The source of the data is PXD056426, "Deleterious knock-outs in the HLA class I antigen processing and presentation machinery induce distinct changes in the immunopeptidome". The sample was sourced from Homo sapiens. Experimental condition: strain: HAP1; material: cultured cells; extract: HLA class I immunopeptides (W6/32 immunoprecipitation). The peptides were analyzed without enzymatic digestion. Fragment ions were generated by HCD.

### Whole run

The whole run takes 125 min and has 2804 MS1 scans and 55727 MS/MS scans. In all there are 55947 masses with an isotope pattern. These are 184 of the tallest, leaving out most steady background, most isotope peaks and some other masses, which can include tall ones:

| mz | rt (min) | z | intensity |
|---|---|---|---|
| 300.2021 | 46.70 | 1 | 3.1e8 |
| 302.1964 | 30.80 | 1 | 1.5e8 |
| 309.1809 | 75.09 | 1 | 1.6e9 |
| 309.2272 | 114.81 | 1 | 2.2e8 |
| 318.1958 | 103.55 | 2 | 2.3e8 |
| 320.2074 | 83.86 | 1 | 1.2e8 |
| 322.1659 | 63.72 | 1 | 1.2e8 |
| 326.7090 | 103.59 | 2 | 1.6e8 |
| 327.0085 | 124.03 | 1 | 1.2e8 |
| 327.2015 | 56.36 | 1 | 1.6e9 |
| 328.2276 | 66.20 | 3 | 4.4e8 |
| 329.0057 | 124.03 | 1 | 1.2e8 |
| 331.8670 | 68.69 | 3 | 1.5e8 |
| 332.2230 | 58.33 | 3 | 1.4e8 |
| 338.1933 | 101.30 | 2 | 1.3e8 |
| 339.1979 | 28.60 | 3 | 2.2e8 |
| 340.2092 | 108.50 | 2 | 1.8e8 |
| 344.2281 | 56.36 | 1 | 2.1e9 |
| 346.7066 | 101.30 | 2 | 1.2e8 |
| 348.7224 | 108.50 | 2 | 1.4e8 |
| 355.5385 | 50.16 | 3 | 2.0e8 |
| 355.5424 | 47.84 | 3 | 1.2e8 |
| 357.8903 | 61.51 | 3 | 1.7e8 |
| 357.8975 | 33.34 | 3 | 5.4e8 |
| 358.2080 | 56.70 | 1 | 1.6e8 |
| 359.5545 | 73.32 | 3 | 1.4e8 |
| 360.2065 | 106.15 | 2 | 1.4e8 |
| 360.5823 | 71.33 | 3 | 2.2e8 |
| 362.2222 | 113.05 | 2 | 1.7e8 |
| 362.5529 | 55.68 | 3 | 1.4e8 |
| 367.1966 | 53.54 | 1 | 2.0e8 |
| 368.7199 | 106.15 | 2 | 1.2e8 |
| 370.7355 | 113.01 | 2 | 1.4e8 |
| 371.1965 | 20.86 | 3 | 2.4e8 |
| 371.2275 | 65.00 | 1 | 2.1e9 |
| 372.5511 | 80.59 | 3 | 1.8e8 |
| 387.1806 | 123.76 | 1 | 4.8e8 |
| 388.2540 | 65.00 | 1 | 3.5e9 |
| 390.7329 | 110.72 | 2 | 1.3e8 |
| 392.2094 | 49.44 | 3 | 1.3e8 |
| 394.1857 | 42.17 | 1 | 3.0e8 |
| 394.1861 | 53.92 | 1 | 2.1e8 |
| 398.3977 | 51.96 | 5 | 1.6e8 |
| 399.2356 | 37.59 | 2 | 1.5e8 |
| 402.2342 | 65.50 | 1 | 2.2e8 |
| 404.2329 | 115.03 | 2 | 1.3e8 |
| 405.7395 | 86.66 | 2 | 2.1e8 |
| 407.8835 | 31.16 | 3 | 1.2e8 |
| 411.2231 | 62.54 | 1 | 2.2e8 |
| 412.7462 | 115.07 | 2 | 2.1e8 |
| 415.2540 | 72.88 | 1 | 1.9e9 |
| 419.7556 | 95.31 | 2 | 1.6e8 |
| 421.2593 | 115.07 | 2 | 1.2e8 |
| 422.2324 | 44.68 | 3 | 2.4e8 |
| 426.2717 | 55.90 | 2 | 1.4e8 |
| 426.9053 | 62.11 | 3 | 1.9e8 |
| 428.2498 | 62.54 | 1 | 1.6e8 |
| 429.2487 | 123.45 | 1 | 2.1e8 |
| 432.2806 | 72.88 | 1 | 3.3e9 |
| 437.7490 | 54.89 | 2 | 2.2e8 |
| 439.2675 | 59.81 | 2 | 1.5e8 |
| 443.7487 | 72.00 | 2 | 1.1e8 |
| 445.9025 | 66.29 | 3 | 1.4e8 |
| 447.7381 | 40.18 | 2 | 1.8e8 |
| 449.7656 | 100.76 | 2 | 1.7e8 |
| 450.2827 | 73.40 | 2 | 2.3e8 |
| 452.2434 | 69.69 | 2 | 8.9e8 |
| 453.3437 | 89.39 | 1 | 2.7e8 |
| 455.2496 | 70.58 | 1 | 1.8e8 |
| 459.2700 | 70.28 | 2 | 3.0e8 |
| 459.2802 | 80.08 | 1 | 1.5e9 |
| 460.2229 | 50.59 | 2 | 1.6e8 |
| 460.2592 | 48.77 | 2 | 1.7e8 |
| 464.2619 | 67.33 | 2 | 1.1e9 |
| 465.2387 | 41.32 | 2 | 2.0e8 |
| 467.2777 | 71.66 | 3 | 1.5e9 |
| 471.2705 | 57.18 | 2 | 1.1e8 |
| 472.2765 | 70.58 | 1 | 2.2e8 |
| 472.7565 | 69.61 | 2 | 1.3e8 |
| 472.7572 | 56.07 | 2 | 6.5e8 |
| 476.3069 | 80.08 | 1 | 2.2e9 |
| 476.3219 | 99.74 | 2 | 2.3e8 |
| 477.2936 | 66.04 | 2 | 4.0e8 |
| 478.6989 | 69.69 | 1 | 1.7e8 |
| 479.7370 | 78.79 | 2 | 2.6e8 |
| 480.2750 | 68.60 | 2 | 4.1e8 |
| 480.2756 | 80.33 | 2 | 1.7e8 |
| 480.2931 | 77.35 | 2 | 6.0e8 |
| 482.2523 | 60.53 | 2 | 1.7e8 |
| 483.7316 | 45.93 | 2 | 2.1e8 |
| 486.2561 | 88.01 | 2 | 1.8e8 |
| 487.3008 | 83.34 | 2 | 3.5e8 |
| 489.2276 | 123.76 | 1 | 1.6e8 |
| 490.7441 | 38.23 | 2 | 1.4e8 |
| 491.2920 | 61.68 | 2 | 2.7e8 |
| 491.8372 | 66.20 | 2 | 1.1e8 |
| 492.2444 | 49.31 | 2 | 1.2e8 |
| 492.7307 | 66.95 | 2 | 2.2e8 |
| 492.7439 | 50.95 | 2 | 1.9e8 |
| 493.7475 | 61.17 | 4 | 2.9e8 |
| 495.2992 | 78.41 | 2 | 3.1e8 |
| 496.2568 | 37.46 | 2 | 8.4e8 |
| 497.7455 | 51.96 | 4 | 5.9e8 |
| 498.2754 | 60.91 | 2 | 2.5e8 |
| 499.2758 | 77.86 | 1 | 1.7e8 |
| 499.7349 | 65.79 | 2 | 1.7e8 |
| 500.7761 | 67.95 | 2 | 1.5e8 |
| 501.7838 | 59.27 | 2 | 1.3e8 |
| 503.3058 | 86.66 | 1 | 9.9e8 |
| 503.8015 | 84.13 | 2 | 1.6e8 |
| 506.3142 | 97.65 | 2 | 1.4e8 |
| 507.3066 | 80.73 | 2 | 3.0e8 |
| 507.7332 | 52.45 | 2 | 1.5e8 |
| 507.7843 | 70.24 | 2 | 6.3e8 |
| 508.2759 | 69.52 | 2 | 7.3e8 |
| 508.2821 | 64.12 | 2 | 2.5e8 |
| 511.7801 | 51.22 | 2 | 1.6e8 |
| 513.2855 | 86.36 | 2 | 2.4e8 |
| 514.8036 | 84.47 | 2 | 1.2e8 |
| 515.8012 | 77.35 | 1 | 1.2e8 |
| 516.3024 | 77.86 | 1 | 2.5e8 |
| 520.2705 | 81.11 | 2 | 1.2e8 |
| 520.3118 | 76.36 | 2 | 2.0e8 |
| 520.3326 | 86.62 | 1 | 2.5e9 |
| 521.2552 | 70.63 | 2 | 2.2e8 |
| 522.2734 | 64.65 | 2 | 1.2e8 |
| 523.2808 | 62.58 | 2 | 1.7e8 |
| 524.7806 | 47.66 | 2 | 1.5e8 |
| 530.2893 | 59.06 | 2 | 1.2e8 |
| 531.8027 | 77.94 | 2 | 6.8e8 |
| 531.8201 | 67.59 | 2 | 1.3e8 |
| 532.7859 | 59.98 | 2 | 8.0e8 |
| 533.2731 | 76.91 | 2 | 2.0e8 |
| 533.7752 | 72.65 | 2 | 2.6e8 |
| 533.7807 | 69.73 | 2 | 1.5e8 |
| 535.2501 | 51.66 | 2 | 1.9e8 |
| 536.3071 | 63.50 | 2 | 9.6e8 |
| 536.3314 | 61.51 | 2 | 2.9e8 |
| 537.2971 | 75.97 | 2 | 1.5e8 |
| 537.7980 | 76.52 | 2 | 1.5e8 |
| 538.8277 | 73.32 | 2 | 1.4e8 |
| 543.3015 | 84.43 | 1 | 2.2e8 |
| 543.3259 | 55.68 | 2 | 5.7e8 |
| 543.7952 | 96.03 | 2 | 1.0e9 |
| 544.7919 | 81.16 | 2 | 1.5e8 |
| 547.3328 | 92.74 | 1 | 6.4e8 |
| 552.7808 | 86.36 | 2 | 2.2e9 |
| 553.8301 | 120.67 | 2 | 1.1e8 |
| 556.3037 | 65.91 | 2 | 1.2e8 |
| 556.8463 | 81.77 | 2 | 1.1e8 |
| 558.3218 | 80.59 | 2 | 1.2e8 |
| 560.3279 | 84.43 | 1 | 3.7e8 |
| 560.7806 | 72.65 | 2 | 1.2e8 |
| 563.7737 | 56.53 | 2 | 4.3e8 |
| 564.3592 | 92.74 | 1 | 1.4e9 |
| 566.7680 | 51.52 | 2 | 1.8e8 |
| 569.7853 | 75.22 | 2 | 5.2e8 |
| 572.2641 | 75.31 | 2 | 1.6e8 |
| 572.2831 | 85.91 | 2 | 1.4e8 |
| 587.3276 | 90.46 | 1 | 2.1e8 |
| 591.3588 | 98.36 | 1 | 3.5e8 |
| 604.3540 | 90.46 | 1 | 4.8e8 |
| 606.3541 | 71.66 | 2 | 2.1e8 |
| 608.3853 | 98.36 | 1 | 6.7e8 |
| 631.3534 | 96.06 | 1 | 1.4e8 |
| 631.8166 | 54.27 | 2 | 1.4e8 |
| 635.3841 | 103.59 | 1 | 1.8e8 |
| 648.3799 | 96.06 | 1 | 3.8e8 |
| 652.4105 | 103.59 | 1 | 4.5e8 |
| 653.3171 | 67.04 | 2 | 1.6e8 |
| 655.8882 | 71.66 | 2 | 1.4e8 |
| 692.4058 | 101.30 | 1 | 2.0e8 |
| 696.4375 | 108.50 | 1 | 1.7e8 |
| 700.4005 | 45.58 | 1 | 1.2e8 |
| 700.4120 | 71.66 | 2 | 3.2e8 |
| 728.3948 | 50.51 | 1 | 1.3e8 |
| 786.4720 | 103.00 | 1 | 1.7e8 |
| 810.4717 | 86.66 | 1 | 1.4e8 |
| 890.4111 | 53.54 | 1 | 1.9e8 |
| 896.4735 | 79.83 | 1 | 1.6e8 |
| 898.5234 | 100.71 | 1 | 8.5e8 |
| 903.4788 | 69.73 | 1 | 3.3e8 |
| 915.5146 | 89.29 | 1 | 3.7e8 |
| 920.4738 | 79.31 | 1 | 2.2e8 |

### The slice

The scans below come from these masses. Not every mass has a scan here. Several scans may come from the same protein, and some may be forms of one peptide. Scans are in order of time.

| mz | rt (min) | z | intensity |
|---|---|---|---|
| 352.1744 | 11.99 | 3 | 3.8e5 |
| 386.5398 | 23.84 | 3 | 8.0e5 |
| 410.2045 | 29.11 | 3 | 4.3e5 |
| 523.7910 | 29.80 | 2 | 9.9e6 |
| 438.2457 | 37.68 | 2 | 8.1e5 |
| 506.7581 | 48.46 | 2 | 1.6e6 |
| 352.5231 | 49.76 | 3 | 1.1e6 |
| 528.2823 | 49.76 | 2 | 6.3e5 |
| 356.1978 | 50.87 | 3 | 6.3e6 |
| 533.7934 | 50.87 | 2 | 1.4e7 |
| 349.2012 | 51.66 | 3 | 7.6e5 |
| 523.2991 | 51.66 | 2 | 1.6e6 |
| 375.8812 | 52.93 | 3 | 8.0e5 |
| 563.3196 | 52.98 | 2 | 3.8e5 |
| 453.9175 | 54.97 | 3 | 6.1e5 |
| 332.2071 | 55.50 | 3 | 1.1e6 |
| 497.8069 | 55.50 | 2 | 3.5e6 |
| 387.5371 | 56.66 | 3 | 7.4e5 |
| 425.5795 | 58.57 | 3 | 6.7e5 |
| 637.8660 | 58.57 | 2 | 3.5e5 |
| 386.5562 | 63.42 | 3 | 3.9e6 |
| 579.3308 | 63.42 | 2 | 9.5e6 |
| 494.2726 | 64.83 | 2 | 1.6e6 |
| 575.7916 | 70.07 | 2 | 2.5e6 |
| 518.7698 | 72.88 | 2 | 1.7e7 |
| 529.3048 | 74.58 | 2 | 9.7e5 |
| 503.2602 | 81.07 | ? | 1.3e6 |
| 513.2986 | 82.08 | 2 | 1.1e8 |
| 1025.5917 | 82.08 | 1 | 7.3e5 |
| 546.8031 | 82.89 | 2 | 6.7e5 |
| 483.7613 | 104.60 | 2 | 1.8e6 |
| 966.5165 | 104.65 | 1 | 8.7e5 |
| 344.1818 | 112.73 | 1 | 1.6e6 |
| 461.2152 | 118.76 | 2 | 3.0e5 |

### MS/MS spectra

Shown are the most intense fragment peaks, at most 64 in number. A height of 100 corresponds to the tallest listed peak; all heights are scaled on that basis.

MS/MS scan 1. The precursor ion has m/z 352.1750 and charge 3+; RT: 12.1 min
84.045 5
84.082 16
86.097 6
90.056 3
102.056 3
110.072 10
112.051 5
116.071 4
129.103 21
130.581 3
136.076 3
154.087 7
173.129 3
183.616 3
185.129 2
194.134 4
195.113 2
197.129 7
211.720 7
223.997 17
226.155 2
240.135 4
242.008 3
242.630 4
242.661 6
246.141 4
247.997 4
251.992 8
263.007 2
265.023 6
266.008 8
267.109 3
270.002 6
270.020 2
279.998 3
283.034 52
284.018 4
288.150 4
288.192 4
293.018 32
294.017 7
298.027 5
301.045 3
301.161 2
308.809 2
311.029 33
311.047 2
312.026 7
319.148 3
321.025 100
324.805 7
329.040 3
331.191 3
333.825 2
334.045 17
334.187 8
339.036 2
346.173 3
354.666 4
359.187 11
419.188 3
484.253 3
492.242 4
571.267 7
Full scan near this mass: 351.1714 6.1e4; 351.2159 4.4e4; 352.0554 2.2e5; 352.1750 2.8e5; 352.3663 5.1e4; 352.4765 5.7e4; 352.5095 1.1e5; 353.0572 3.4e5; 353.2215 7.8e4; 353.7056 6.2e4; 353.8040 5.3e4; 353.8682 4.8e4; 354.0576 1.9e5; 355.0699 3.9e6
Peak assignments: y1 (90.056), y4 (484.253), y4 2+ (242.630), b2 (288.150), b3 (359.187), b5 (571.267), b6 2+ (354.666), b7 2+ (419.188), a3 (331.191), parent-H2O 3+ (346.173), Imm-E-H2O (84.045), Imm-K-NH3 (84.082), Imm-E (102.056), Imm-H (110.072)
Candidates, best first:
  RMAPDHEKA [fairly high]

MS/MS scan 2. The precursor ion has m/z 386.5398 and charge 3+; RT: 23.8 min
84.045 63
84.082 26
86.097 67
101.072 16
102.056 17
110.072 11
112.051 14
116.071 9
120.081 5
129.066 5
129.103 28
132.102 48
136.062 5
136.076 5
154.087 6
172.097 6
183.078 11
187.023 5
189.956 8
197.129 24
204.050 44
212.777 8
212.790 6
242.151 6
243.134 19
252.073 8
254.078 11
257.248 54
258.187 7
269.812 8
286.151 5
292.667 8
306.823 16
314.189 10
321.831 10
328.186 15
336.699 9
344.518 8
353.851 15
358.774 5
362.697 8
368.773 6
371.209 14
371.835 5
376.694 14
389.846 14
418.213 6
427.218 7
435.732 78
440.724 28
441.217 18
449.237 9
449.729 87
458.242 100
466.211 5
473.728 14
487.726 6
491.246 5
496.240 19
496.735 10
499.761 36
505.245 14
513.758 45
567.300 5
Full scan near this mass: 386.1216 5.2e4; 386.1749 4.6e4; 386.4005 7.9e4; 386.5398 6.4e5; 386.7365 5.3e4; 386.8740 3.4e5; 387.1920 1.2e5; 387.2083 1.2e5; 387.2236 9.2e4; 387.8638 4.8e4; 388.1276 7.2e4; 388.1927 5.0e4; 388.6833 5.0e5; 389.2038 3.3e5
Peak assignments: y1 (132.102), b2 (286.151), b5 2+ (292.667), b6 2+ (328.186), b8 2+ (449.729), b9 2+ (513.758), y2-H2O (242.151), y2-NH3 (243.134), b5-NH3 (567.300), b7-NH3 2+ (376.694), b8-H2O 2+ (440.724), b8-NH3 2+ (441.217), b9-NH3 2+ (505.245), Imm-E-H2O (84.045), Imm-L/I (86.097), Imm-Q (101.072), Imm-E (102.056)
Candidates, best first:
  RERAAANEQL [high]

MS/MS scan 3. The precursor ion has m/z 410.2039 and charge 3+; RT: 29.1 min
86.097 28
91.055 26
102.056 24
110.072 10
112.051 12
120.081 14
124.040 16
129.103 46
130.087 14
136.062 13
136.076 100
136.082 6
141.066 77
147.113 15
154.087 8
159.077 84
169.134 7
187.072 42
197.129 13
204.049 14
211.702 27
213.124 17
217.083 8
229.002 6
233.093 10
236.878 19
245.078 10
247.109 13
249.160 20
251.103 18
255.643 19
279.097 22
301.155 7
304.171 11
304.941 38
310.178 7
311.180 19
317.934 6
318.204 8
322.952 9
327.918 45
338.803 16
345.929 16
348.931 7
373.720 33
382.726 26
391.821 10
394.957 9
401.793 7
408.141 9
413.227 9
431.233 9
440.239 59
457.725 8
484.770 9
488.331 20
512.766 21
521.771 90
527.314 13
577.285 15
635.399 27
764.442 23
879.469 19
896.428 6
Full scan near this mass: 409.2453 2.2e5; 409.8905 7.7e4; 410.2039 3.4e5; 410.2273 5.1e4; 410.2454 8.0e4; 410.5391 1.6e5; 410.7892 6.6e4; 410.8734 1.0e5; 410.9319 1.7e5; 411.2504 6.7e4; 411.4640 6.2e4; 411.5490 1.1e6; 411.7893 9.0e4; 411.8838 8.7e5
Peak assignments: y1 (147.113), y4 (488.331), y5 (635.399), y5 2+ (318.204), y6 (764.442), y6 2+ (382.726), y7 (879.469), y7 2+ (440.239), y8 2+ (521.771), b2 (187.072), y1-H2O (129.103), y1-NH3 (130.087), y6-H2O 2+ (373.720), y7-H2O 2+ (431.233), y8-H2O 2+ (512.766), y9-H2O 2+ (577.285), a2 (159.077), internal DE-CO (217.083), internal DE (245.078), internal YD-CO (251.103), internal YD (279.097), internal EYD (408.141), Imm-E (102.056), Imm-F (120.081), Imm-Y (136.076)
Candidates, best first:
  GEYDEFGRKK [high]

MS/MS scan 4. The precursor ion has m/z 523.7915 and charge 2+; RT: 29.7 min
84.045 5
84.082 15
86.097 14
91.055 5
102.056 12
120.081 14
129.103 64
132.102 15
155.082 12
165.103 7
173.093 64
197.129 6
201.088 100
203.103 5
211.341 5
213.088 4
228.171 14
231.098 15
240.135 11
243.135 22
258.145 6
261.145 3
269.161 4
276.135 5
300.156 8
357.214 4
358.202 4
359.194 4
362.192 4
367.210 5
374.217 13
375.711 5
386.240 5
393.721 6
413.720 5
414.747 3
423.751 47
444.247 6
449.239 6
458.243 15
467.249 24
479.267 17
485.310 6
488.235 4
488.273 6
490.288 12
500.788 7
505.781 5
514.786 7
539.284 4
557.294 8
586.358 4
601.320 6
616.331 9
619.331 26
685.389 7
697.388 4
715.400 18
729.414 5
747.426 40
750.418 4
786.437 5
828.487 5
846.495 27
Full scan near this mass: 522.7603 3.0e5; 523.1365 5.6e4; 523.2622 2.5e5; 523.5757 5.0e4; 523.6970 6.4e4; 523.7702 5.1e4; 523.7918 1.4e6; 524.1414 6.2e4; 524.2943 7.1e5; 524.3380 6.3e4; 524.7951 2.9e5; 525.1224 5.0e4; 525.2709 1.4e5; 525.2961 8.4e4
Peak assignments: y1 (132.102), y2 (261.145), y3 (362.192), y4 (490.288), y5 (619.331), y6 (747.426), y6 2+ (374.217), y7 (846.495), y7 2+ (423.751), y8 2+ (488.273), b2 (201.088), b3 (300.156), b5 (557.294), b6 (685.389), b7 (786.437), b7 2+ (393.721), b8 2+ (458.243), y2-H2O (243.135), y5-H2O (601.320), y6-H2O (729.414), y7-H2O (828.487), y7-H2O 2+ (414.747), y8-H2O 2+ (479.267), b5-H2O (539.284), b8-H2O 2+ (449.239), a2 (173.093), parent-H2O 2+ (514.786), internal TE-CO (203.103), internal TE-H2O (213.088), internal VK (228.171), internal TE (231.098), internal KE-H2O (240.135), internal KE (258.145), internal EVK (357.214), internal EKT (359.194), internal KEK (386.240), internal VKEK (485.310), internal EKTE (488.235), Imm-E-H2O (84.045), Imm-K-NH3 (84.082), Imm-L/I (86.097), Imm-E (102.056)
Candidates, best first:
  AEVKEKTEL [high]

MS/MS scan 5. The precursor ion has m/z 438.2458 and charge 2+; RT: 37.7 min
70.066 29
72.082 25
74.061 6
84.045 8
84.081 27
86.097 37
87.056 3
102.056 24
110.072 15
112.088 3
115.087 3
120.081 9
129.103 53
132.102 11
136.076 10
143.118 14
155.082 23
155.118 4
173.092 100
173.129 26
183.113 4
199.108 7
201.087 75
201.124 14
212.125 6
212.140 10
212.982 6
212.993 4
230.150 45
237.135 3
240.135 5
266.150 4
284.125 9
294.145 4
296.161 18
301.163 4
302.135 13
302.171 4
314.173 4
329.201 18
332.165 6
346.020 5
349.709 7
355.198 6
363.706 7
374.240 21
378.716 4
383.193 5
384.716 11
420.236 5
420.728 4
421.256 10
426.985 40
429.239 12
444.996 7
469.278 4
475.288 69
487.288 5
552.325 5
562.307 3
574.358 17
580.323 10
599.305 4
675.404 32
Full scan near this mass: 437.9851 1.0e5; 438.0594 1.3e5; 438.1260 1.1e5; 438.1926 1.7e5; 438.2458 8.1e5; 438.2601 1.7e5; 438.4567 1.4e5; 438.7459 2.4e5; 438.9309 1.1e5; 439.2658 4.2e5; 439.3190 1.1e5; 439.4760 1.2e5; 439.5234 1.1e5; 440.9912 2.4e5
Peak assignments: y1 (132.102), y4 (374.240), y5 (475.288), y6 (574.358), y7 (675.404), b2 (201.087), b3 (302.135), y7-H2O 2+ (329.201), b3-H2O (284.125), b4-H2O (383.193), a2 (173.092), parent-H2O 2+ (429.239), internal TV-CO (173.129), internal TV-H2O (183.113), internal TV (201.124), internal TK-H2O (212.140), internal TK (230.150), internal TVT (302.171), Imm-V (72.082), Imm-T (74.061), Imm-E-H2O (84.045), Imm-K-NH3 (84.081), Imm-L/I (86.097), Imm-E (102.056)
Candidates, best first:
  AETVTKGGI [high]

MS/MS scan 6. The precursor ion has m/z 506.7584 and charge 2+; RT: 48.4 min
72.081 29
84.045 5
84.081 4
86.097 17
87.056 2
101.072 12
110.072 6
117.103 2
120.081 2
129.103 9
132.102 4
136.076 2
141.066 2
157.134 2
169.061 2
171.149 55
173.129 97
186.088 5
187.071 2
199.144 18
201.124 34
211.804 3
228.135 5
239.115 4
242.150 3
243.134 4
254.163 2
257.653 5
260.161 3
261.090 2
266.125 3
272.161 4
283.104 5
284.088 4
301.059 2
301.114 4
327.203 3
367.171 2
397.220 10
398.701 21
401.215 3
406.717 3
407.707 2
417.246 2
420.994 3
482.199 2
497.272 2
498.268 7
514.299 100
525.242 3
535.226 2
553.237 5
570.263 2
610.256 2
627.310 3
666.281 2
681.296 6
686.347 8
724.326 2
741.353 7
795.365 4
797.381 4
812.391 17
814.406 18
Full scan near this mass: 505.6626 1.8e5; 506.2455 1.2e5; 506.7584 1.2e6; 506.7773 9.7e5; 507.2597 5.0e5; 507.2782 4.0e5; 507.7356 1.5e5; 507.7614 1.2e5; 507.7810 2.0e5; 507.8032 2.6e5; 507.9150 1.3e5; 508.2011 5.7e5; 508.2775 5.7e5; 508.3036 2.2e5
Peak assignments: y1 (132.102), y2 (260.161), y3 (397.220), y4 (498.268), y5 (627.310), y6 (741.353), y7 (812.391), b2 (201.124), b3 (272.161), y2-H2O (242.150), y2-NH3 (243.134), y6-NH3 (724.326), y7-NH3 (795.365), a2 (173.129), internal THQ (367.171), internal NETH (482.199), Imm-E-H2O (84.045), Imm-L/I (86.097), Imm-N (87.056), Imm-Q (101.072), Imm-H (110.072)
Candidates, best first:
  SLANETHQL [high]

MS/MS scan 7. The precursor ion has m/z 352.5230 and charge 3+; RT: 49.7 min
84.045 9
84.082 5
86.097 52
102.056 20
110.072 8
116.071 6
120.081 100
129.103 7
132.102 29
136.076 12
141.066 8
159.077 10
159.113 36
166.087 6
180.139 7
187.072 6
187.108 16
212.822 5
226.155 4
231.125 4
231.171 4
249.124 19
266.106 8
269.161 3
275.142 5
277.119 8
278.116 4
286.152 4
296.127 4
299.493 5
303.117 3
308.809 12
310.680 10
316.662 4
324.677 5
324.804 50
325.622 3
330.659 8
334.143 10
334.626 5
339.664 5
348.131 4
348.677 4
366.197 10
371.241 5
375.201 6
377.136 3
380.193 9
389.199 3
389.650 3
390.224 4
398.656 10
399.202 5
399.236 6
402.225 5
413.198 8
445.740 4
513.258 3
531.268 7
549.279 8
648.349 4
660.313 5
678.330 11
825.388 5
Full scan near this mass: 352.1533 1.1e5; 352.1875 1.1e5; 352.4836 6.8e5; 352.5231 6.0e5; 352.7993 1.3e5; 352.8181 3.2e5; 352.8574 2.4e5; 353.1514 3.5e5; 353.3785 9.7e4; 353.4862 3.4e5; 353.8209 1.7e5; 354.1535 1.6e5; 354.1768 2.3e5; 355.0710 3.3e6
Peak assignments: y1 (132.102), y2 (231.171), y7 2+ (390.224), b2 (277.119), b3 (334.143), b6 2+ (348.677), b7 (825.388), b7 2+ (413.198), y8-H2O 2+ (445.740), b6-H2O (678.330), a2 (249.124), internal EG-CO (159.077), internal EG (187.072), internal PK (226.155), Imm-E-H2O (84.045), Imm-K-NH3 (84.082), Imm-L/I (86.097), Imm-E (102.056), Imm-H (110.072), Imm-F (120.081)
Candidates, best first:
  FEGPKHEVL [high]

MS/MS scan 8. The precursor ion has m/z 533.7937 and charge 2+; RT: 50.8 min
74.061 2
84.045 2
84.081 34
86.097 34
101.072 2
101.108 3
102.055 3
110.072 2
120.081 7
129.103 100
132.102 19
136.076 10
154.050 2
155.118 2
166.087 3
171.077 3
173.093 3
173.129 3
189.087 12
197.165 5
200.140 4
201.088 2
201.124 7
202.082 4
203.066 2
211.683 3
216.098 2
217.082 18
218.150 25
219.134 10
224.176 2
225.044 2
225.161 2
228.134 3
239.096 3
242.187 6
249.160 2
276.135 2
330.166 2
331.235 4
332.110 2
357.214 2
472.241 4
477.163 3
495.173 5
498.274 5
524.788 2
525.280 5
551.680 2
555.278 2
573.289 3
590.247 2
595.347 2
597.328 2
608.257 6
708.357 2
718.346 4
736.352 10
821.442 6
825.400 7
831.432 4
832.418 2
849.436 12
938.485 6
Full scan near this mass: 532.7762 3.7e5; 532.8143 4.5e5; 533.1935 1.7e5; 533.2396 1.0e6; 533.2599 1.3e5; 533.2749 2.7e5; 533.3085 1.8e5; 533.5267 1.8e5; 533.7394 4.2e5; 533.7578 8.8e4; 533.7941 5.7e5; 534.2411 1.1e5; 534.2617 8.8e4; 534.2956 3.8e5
Peak assignments: y2 (218.150), y3 (331.235), y5 (595.347), y7 (825.400), y8 (938.485), b2 (242.187), b3 (357.214), b4 (472.241), b5 (573.289), b6 (736.352), b7 (849.436), y2-H2O (200.140), y2-NH3 (201.124), b2-H2O (224.176), b2-NH3 (225.161), b5-H2O (555.278), b6-H2O (718.346), b7-H2O (831.432), b7-NH3 (832.418), a1 (101.108), a6 (708.357), a7 (821.442), parent-H2O 2+ (524.788), parent-NH3 2+ (525.280), internal DDT (332.110), internal DDTY (495.173), Imm-T (74.061), Imm-K-NH3 (84.081), Imm-L/I (86.097), Imm-Y (136.076)
Candidates, best first:
  KLDDTYIKA [high]

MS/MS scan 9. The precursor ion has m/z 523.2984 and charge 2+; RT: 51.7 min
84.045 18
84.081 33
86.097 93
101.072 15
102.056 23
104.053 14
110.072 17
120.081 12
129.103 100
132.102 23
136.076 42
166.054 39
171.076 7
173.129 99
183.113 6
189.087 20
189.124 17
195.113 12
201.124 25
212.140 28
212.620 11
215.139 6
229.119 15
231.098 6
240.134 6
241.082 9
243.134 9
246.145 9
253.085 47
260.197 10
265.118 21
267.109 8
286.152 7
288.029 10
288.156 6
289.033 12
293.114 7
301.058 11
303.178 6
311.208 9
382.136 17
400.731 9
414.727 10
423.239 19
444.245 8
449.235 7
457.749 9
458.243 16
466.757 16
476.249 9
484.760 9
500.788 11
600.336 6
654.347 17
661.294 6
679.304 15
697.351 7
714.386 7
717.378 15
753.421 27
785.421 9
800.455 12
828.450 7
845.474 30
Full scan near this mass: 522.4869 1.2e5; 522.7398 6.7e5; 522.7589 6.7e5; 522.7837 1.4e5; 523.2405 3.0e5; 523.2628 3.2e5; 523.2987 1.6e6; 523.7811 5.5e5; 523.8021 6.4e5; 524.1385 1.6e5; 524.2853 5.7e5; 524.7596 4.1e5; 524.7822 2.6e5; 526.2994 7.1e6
Peak assignments: y1 (132.102), y2 (246.145), y6 (717.378), y7 (845.474), y7 2+ (423.239), b2 (201.124), b4 (444.245), b7 (800.455), b7 2+ (400.731), b8 2+ (457.749), y2-NH3 (229.119), y7-NH3 (828.450), y7-NH3 2+ (414.727), b2-H2O (183.113), b3-H2O (311.208), b8-NH3 2+ (449.235), a2 (173.129), Imm-E-H2O (84.045), Imm-K-NH3 (84.081), Imm-L/I (86.097), Imm-E (102.056)
Candidates, best first:
  SLKDKVENL [high]

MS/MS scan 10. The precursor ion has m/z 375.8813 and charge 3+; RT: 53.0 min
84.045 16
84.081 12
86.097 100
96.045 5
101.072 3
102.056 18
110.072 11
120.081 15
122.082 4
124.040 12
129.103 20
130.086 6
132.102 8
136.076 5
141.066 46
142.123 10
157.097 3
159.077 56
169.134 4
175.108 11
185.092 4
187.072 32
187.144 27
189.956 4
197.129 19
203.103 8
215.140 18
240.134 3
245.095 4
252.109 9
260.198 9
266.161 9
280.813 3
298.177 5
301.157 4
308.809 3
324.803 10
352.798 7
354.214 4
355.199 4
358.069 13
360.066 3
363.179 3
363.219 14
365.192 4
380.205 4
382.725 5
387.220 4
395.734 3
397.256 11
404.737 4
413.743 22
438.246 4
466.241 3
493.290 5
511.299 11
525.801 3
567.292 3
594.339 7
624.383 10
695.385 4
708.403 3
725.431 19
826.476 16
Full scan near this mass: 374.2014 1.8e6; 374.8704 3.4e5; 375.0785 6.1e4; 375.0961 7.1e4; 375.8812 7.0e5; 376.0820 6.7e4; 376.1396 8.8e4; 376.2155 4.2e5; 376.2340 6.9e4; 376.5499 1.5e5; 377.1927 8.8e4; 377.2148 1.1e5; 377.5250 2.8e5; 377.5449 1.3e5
Peak assignments: y1 (132.102), y2 (260.198), y3 (397.256), y4 (511.299), y5 (624.383), y6 (725.431), y6 2+ (363.219), y7 (826.476), y7 2+ (413.743), b2 (187.072), y4-H2O (493.290), y6-NH3 (708.403), y6-H2O 2+ (354.214), y7-H2O 2+ (404.737), y9-H2O 2+ (525.801), a2 (159.077), internal TT-CO (175.108), internal TT-H2O (185.092), internal IT-CO (187.144), internal IT-H2O (197.129), internal TT (203.103), internal IT (215.140), internal NH (252.109), internal HK (266.161), internal LNH (365.192), internal NHK (380.205), internal TLNH (466.241), Imm-E-H2O (84.045), Imm-K-NH3 (84.081), Imm-L/I (86.097), Imm-E (102.056), Imm-H (110.072)
Candidates, best first:
  GEITTLNHKL [high]

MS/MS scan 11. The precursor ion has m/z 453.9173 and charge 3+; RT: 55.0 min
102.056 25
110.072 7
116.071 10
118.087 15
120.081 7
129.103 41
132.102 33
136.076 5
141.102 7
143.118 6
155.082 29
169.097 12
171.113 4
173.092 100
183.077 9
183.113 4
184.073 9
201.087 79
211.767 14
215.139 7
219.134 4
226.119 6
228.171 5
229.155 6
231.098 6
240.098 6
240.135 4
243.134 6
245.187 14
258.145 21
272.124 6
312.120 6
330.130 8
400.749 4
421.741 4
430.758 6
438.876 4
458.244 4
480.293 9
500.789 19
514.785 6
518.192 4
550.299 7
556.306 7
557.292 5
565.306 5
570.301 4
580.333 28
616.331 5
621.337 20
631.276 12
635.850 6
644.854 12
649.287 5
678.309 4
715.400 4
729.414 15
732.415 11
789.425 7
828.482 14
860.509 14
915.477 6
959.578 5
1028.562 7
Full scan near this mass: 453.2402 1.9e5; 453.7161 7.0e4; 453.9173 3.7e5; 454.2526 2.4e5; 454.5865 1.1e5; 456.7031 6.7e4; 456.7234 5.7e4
Against scan 4, this peptide measures about 313.16 Da heavier. Shared peaks include that scan's b2 and y1. Moved by the same mass, divided by the ion's charge: that scan's y7 2+ to 580.333 (y10 2+ here), y8 2+ to 644.854 (y11 2+ here).
Peak assignments: y1 (132.102), y2 (245.187), y6 (732.415), y7 (860.509), y7 2+ (430.758), y8 (959.578), y8 2+ (480.293), y10 2+ (580.333), y11 2+ (644.854), b2 (201.087), b3 (272.124), y11-H2O 2+ (635.850), b2-H2O (183.077), a2 (173.092), internal EL-CO (215.139), internal VK (228.171), internal TE (231.098), internal KE-H2O (240.135), internal EL (243.134), internal KE (258.145), internal EAE-H2O (312.120), internal EAE (330.130), Imm-E (102.056)
Candidates, best first:
  AEAEVKEKTELL [high]

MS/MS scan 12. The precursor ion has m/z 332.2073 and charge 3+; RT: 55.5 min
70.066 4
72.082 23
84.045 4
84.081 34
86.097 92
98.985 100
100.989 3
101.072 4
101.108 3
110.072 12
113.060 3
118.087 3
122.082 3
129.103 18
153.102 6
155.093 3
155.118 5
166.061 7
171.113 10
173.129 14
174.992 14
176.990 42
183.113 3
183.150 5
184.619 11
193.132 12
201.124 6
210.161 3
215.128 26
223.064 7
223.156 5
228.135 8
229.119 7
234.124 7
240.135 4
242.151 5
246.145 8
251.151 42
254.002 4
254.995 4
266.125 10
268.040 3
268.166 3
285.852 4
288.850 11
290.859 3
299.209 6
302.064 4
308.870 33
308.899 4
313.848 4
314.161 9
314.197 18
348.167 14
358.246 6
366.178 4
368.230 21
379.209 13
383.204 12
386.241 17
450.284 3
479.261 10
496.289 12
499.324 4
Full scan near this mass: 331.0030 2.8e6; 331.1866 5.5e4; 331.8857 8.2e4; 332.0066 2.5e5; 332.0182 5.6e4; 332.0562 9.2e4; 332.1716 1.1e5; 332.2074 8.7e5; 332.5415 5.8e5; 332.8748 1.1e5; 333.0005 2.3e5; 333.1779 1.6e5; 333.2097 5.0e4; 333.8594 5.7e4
Peak assignments: y1 (118.087), y2 (246.145), y3 (383.204), y4 (496.289), b3 (299.209), b4 (386.241), b5 (499.324), y2-H2O (228.135), y2-NH3 (229.119), y3-NH3 (366.178), y4-NH3 (479.261), y4-NH3 2+ (240.135), b2-H2O (210.161), b4-H2O (368.230), b4-H2O 2+ (184.619), a1 (101.108), a4 (358.246), internal LHQ (379.209), Imm-V (72.082), Imm-Q-NH3 (84.045), Imm-K-NH3 (84.081), Imm-L/I (86.097), Imm-Q (101.072), Imm-H (110.072)
Candidates, best first:
  KVASLLHQV [high]

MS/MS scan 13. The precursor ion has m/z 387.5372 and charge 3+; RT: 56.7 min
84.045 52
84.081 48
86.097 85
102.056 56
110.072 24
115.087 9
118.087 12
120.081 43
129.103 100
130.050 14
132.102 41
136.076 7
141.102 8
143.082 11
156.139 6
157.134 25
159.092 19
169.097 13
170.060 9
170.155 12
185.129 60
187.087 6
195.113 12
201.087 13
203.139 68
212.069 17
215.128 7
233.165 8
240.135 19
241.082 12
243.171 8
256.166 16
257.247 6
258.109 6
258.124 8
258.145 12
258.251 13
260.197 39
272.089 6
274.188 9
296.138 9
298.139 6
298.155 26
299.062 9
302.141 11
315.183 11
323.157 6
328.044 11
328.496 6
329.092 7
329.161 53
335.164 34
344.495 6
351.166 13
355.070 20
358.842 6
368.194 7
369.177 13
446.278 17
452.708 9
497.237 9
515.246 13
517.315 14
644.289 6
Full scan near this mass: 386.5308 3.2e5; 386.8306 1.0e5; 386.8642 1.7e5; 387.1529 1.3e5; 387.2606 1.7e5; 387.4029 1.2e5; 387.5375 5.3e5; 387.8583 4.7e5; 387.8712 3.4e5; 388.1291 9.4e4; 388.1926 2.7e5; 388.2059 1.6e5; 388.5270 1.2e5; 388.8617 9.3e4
Peak assignments: y1 (132.102), y2 (260.197), y3 (446.278), y4 (517.315), b2 (258.145), b4 (515.246), b4 2+ (258.124), b5 (644.289), y2-NH3 (243.171), y3-NH3 2+ (215.128), b2-H2O (240.135), b3-H2O (368.194), b3-NH3 (369.177), b4-H2O (497.237), Imm-E-H2O (84.045), Imm-K-NH3 (84.081), Imm-L/I (86.097), Imm-E (102.056), Imm-W (159.092)
Candidates, best first:
  KEQEEAWKL [high]

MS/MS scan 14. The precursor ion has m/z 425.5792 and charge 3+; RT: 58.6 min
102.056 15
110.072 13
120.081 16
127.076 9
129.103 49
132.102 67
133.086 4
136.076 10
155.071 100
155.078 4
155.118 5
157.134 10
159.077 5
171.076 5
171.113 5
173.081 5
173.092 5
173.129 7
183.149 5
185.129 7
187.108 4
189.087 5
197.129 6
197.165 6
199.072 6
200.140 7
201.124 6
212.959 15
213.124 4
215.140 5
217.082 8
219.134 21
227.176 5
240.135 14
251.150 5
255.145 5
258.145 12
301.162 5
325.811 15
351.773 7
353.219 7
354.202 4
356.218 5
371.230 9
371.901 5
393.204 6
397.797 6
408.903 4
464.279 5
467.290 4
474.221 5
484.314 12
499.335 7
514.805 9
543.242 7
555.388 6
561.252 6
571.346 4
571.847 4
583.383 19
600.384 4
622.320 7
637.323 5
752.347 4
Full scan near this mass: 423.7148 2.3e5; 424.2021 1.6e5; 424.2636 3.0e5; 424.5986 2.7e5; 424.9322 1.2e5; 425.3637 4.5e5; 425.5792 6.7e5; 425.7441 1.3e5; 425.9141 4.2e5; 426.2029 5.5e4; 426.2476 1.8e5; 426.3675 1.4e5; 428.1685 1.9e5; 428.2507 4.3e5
Peak assignments: y1 (132.102), y2 (219.134), b2 (258.145), b3 (371.230), b4 (484.314), b5 (583.383), b8 2+ (464.279), y2-H2O (201.124), b2-H2O (240.135), b3-H2O (353.219), b3-NH3 (354.202), b4-NH3 (467.290), a5 (555.388), internal ELL (356.218), internal KESE (474.221), Imm-E (102.056)
Candidates, best first:
  KELLVKESESL [high]

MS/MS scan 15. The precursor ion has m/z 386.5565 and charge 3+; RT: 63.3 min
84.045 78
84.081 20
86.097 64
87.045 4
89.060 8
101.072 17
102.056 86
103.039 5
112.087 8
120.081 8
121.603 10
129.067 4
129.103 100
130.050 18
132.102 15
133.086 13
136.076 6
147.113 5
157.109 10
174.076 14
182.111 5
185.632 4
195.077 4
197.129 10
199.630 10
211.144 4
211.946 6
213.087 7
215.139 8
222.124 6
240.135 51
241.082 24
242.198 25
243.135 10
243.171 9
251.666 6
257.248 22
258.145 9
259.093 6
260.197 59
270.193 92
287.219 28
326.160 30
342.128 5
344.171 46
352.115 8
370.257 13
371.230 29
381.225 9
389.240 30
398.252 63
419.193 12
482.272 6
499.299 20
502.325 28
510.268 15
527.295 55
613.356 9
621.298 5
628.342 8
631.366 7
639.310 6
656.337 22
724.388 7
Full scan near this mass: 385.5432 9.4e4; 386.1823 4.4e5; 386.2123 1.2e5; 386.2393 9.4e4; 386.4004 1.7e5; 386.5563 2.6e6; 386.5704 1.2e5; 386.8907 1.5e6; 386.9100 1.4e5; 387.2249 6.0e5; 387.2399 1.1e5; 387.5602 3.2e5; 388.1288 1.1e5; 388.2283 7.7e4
Peak assignments: y1 (132.102), y2 (260.197), y3 (389.240), y4 (502.325), y4 2+ (251.666), y5 (631.366), b2 (270.193), b3 (398.252), b3 2+ (199.630), b4 (527.295), b5 (656.337), y2-NH3 (243.171), y3-H2O (371.230), y5-H2O (613.356), b3-NH3 (381.225), b4-NH3 (510.268), b5-NH3 (639.310), a2 (242.198), a3 (370.257), a4 (499.299), a5 (628.342), internal EL-CO (215.139), internal EK-H2O (240.135), internal EE-H2O (241.082), internal EL (243.135), internal EK (258.145), internal EE (259.093), Imm-E-H2O (84.045), Imm-K-NH3 (84.081), Imm-L/I (86.097), Imm-Q (101.072), Imm-E (102.056), Imm-R-NH3 (112.087)
Candidates, best first:
  RLQEELEKL [high]

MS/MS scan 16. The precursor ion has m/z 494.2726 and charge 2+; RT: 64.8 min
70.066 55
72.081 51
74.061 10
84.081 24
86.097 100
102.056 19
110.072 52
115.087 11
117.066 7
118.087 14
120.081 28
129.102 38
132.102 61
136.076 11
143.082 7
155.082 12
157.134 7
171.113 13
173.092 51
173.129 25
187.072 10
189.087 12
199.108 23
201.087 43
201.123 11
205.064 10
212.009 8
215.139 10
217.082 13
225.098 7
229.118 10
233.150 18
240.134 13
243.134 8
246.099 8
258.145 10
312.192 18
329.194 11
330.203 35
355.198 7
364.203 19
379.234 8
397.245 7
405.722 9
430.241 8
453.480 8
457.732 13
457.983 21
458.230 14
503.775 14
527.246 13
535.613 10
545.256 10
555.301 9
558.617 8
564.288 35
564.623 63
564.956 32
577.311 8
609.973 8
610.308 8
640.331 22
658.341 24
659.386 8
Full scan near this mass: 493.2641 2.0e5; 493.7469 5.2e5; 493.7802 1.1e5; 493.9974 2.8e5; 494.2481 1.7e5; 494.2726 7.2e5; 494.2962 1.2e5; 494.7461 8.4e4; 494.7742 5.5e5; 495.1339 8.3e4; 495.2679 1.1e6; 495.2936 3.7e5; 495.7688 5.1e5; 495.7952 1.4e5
Peak assignments: y1 (132.102), y2 (233.150), y3 (330.203), b2 (201.087), b5 (545.256), b6 (658.341), y2-H2O (215.139), y3-H2O (312.192), b5-H2O (527.246), b6-H2O (640.331), a2 (173.092), Imm-P (70.066), Imm-T (74.061), Imm-K-NH3 (84.081), Imm-L/I (86.097), Imm-E (102.056)
Candidates, best first:
  AEEKSIPTL [high]

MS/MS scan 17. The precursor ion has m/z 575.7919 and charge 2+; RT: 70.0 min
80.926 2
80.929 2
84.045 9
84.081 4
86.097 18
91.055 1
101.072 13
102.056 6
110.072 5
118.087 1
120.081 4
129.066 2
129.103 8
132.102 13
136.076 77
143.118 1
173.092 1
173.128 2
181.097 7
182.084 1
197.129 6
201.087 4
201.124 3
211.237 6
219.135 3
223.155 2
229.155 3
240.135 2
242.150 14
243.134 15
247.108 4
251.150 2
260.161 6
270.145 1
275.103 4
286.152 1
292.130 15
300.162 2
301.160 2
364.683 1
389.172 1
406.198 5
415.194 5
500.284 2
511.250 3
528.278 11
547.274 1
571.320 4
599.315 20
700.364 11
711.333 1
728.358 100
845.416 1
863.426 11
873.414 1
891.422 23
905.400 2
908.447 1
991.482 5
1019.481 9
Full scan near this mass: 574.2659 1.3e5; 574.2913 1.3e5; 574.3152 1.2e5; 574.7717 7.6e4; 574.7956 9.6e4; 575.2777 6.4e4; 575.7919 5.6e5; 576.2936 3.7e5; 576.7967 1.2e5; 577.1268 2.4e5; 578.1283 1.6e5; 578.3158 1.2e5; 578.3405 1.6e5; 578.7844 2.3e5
Peak assignments: y1 (132.102), y2 (260.161), b2 (286.152), b3 (415.194), b4 (528.278), b5 (599.315), b5 2+ (300.162), b6 (728.358), b6 2+ (364.683), b7 (891.422), b8 (1019.481), y2-H2O (242.150), y2-NH3 (243.134), y3-NH3 (406.198), b4-NH3 (511.250), b6-NH3 (711.333), b7-H2O (873.414), a4 (500.284), a5 (571.320), a6 (700.364), a7 (863.426), a8 (991.482), internal AE-CO (173.092), internal AE (201.087), internal YQ (292.130), Imm-E-H2O (84.045), Imm-L/I (86.097), Imm-Q (101.072), Imm-E (102.056), Imm-Y (136.076)
Candidates, best first:
  REEIAEYQL [high]

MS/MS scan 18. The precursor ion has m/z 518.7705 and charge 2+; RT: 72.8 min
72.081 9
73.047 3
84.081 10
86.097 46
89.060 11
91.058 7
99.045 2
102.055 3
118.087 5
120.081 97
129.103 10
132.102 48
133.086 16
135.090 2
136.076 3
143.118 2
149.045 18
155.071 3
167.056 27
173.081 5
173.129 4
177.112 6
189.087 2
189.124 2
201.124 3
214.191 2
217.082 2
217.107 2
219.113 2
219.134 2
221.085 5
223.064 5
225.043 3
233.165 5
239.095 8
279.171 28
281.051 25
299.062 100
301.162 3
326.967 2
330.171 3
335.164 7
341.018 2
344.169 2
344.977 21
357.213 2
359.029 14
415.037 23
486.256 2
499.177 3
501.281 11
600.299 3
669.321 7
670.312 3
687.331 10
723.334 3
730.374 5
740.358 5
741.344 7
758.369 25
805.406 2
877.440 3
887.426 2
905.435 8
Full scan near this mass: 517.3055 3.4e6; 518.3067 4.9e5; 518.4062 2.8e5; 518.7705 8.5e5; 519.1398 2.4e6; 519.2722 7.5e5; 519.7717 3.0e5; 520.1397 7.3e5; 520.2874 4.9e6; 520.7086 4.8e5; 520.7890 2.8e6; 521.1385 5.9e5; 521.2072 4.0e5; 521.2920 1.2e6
Peak assignments: y1 (132.102), y2 (279.171), b3 (357.213), b4 (486.256), b5 (600.299), b6 (687.331), b6 2+ (344.169), b7 (758.369), b8 (905.435), b6-H2O (669.321), b6-NH3 (670.312), b6-H2O 2+ (335.164), b7-H2O (740.358), b7-NH3 (741.344), b8-H2O (887.426), a2 (214.191), a7 (730.374), a8 (877.440), internal AF (219.113), Imm-K-NH3 (84.081), Imm-L/I (86.097), Imm-E (102.055), Imm-F (120.081)
Candidates, best first:
  KLDENSAFL [high]

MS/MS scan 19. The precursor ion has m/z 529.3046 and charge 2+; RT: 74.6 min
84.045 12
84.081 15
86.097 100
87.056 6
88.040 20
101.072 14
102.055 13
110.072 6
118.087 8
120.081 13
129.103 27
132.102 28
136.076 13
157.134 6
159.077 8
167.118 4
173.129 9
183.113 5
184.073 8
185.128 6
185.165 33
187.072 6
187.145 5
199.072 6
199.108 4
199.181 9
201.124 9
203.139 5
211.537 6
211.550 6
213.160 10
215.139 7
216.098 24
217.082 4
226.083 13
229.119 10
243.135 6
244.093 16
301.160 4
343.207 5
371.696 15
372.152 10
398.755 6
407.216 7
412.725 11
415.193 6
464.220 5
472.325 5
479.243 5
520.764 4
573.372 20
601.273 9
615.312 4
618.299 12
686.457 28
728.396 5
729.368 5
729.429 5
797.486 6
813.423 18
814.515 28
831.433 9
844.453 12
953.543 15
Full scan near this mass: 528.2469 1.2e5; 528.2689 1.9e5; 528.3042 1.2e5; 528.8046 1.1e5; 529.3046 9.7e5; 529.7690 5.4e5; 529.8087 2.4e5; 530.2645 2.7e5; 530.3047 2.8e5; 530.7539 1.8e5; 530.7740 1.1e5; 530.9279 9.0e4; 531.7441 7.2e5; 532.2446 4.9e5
Peak assignments: y1 (132.102), y4 (472.325), y5 (573.372), y6 (686.457), y7 (814.515), b2 (244.093), b3 (372.152), b6 2+ (371.696), b7 (813.423), b7 2+ (407.216), y7-NH3 (797.486), y7-H2O 2+ (398.755), b2-H2O (226.083), a1 (87.056), a2 (216.098), internal AI-CO (157.134), internal AI (185.128), internal LT-CO (187.145), internal LT (215.139), Imm-E-H2O (84.045), Imm-L/I (86.097), Imm-Q (101.072), Imm-E (102.055)
Candidates, best first:
  NEQLTRAIL [high]

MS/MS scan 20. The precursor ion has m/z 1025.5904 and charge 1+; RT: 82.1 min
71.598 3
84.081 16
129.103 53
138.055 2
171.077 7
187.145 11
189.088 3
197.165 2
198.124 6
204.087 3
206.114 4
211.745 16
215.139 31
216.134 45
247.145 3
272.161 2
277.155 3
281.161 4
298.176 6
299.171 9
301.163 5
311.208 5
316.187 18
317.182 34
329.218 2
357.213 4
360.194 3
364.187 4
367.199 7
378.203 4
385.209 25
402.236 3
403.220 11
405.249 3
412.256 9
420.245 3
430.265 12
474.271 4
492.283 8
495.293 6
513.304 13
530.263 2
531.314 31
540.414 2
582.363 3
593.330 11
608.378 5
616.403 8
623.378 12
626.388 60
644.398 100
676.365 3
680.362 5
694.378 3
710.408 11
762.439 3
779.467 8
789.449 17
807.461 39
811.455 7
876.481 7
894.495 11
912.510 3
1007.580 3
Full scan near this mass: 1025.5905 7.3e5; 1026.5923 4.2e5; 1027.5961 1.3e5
Peak assignments: y5 (623.378), y6 (710.408), y7 (811.455), b2 (215.139), b3 (316.187), b4 (403.220), b5 (531.314), b6 (644.398), b7 (807.461), b8 (894.495), y3-H2O (364.187), b4-H2O (385.209), b5-H2O (513.304), b6-H2O (626.388), b7-H2O (789.449), b8-H2O (876.481), a2 (187.145), a6 (616.403), a7 (779.467), parent-H2O (1007.580), internal TS-H2O (171.077), internal TS (189.088), internal SK-H2O (198.124), internal SK (216.134), internal LY (277.155), internal TSK-H2O (299.171), internal SKL-H2O (311.208), internal TSK (317.182), internal SKL (329.218), internal KLY (405.249), internal LTSK (430.265), internal SKLY (492.283), Imm-K-NH3 (84.081)
Candidates, best first:
  TLTSKLYSL [high]

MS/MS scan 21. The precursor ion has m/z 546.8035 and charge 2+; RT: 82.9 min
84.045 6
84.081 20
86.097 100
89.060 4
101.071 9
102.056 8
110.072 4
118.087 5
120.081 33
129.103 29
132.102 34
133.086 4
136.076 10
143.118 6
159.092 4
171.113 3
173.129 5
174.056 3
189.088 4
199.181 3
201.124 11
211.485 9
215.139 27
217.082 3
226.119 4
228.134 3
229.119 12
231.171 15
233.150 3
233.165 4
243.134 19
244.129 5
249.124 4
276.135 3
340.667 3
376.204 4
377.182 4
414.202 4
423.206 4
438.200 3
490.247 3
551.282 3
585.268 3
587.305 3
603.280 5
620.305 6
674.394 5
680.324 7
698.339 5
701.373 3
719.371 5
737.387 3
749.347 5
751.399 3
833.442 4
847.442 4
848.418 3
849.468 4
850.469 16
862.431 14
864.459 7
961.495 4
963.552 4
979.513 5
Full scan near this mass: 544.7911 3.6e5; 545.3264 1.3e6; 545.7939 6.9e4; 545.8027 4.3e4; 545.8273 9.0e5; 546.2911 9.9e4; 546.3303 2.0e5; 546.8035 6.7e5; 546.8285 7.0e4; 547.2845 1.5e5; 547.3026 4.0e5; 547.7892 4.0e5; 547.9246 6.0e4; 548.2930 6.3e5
Peak assignments: y1 (132.102), y2 (231.171), y7 (850.469), y8 (979.513), b2 (243.134), b5 (587.305), b7 (862.431), b8 (961.495), y7-NH3 (833.442), b7-NH3 2+ (423.206), a2 (215.139), internal QV (228.134), internal DK (244.129), internal TF (249.124), internal FQ (276.135), internal TFQ (377.182), Imm-E-H2O (84.045), Imm-K-NH3 (84.081), Imm-L/I (86.097), Imm-Q (101.071), Imm-E (102.056), Imm-F (120.081)
Candidates, best first:
  IEDKTFQVL [high]

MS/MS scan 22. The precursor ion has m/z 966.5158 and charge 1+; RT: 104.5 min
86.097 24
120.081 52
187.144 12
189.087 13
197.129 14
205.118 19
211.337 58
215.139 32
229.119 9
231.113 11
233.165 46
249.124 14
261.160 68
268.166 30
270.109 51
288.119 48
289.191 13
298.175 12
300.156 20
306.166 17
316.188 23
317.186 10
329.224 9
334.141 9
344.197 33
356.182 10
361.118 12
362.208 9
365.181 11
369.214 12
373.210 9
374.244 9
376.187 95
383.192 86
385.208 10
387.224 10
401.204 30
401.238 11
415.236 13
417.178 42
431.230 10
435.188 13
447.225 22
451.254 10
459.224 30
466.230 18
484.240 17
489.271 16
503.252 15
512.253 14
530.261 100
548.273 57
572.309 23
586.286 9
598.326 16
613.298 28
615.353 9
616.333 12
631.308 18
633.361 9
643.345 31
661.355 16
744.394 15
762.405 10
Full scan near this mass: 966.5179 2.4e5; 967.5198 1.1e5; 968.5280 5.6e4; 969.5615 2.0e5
Peak assignments: y2 (205.118), y3 (306.166), b2 (261.160), b3 (376.187), b4 (447.225), b5 (548.273), b6 (661.355), b7 (762.405), y4-H2O (401.238), b5-H2O (530.261), b6-H2O (643.345), b7-H2O (744.394), a2 (233.165), a6 (633.361), internal DAT-H2O (270.109), internal DAT (288.119), internal TLT-H2O (298.175), internal LDA (300.156), internal TLT (316.188), internal ATLT (387.224), internal LDAT (401.204), Imm-L/I (86.097), Imm-F (120.081)
Candidates, best first:
  FLDATLTSV [high]

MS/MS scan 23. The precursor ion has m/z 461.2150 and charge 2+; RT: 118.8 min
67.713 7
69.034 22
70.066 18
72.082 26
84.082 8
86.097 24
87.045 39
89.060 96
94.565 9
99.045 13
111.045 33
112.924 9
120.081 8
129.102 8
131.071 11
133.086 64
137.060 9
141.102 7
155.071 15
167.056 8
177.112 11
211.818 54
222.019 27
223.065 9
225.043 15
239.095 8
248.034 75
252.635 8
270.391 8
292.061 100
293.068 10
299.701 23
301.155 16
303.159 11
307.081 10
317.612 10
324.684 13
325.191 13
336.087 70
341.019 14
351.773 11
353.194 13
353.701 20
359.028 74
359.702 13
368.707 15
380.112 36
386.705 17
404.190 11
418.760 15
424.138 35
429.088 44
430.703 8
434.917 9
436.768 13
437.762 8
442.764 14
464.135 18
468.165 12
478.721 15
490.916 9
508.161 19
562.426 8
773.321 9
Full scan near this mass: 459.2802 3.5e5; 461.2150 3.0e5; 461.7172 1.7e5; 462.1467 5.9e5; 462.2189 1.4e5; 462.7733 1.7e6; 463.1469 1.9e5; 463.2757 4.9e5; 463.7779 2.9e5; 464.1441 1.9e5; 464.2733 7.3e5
Peak assignments: none made
Candidates, best first: no confident match

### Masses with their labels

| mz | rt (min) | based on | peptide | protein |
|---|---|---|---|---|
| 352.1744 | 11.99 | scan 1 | RMAPDHEKA | DNAJC7 |
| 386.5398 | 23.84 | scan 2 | RERAAANEQL | CHCHD3 |
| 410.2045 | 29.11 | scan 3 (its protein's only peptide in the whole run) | GEYDEFGRKK | ZRANB2 (rests on one peptide) |
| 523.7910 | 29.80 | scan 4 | AEVKEKTEL | CENPF |
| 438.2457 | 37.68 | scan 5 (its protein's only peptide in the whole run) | AETVTKGGI | HSPE1 (rests on one peptide) |
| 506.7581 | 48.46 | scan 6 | SLANETHQL | TNIP2 |
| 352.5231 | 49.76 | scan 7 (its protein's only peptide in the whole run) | FEGPKHEVL | DHX40 (rests on one peptide) |
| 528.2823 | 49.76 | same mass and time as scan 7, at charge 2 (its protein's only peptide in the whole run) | FEGPKHEVL | DHX40 (rests on one peptide) |
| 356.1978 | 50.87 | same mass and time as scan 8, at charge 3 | KLDDTYIKA | DNAJC7 |
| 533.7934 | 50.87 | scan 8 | KLDDTYIKA | DNAJC7 |
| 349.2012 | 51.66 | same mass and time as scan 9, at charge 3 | SLKDKVENL | CENPF |
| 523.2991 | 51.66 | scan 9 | SLKDKVENL | CENPF |
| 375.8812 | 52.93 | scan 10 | GEITTLNHKL | BST2 |
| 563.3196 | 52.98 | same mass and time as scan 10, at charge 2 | GEITTLNHKL | BST2 |
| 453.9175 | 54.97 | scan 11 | AEAEVKEKTELL | CENPF |
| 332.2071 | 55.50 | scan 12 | KVASLLHQV | TNIP2 |
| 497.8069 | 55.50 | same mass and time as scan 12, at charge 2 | KVASLLHQV | TNIP2 |
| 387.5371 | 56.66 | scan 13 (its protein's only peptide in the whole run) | KEQEEAWKL | TRIM68 (rests on one peptide) |
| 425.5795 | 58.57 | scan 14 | KELLVKESESL | CENPF |
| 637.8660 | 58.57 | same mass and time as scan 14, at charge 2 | KELLVKESESL | CENPF |
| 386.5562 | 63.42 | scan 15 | RLQEELEKL | RRBP1 |
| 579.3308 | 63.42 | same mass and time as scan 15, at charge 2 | RLQEELEKL | RRBP1 |
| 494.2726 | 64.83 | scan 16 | AEEKSIPTL | RCC1 |
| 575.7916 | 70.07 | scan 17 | REEIAEYQL | CENPF |
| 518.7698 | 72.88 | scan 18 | KLDENSAFL | SPTAN1 |
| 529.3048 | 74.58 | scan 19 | NEQLTRAIL | CHCHD3 |
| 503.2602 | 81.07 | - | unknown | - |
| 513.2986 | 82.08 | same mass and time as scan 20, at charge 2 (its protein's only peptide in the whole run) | TLTSKLYSL | UQCR10 (rests on one peptide) |
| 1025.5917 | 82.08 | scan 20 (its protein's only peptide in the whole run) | TLTSKLYSL | UQCR10 (rests on one peptide) |
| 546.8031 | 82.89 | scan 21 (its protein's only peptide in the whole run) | IEDKTFQVL | MCCC1 (rests on one peptide) |
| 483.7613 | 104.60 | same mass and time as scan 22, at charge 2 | FLDATLTSV | MBTPS2 |
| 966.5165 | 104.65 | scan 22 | FLDATLTSV | MBTPS2 |
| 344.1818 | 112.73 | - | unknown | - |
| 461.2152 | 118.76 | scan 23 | unknown | - |

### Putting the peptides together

- Scans 1 and 8: 2 peptides of DnaJ homolog subfamily C member 7 (DNAJC7, Q99615). These scans cover residues 238-246 and 322-330 of its 494 residues.
- Scans 2 and 19: 2 peptides of MICOS complex subunit MIC19 (CHCHD3, Q9NX63). These scans cover residues 93-107 of its 227 residues.
- Scans 4, 9, 11, 14 and 17: 5 peptides of Centromere protein F (CENPF, P49454). These scans cover residues 2005-2016, 2065-2075, 2151-2159 and 2693-2701 of its 3114 residues.
- Scans 6 and 12: 2 peptides of TNFAIP3-interacting protein 2 (TNIP2, Q8NFZ5). These scans cover residues 146-154 and 330-338 of its 429 residues.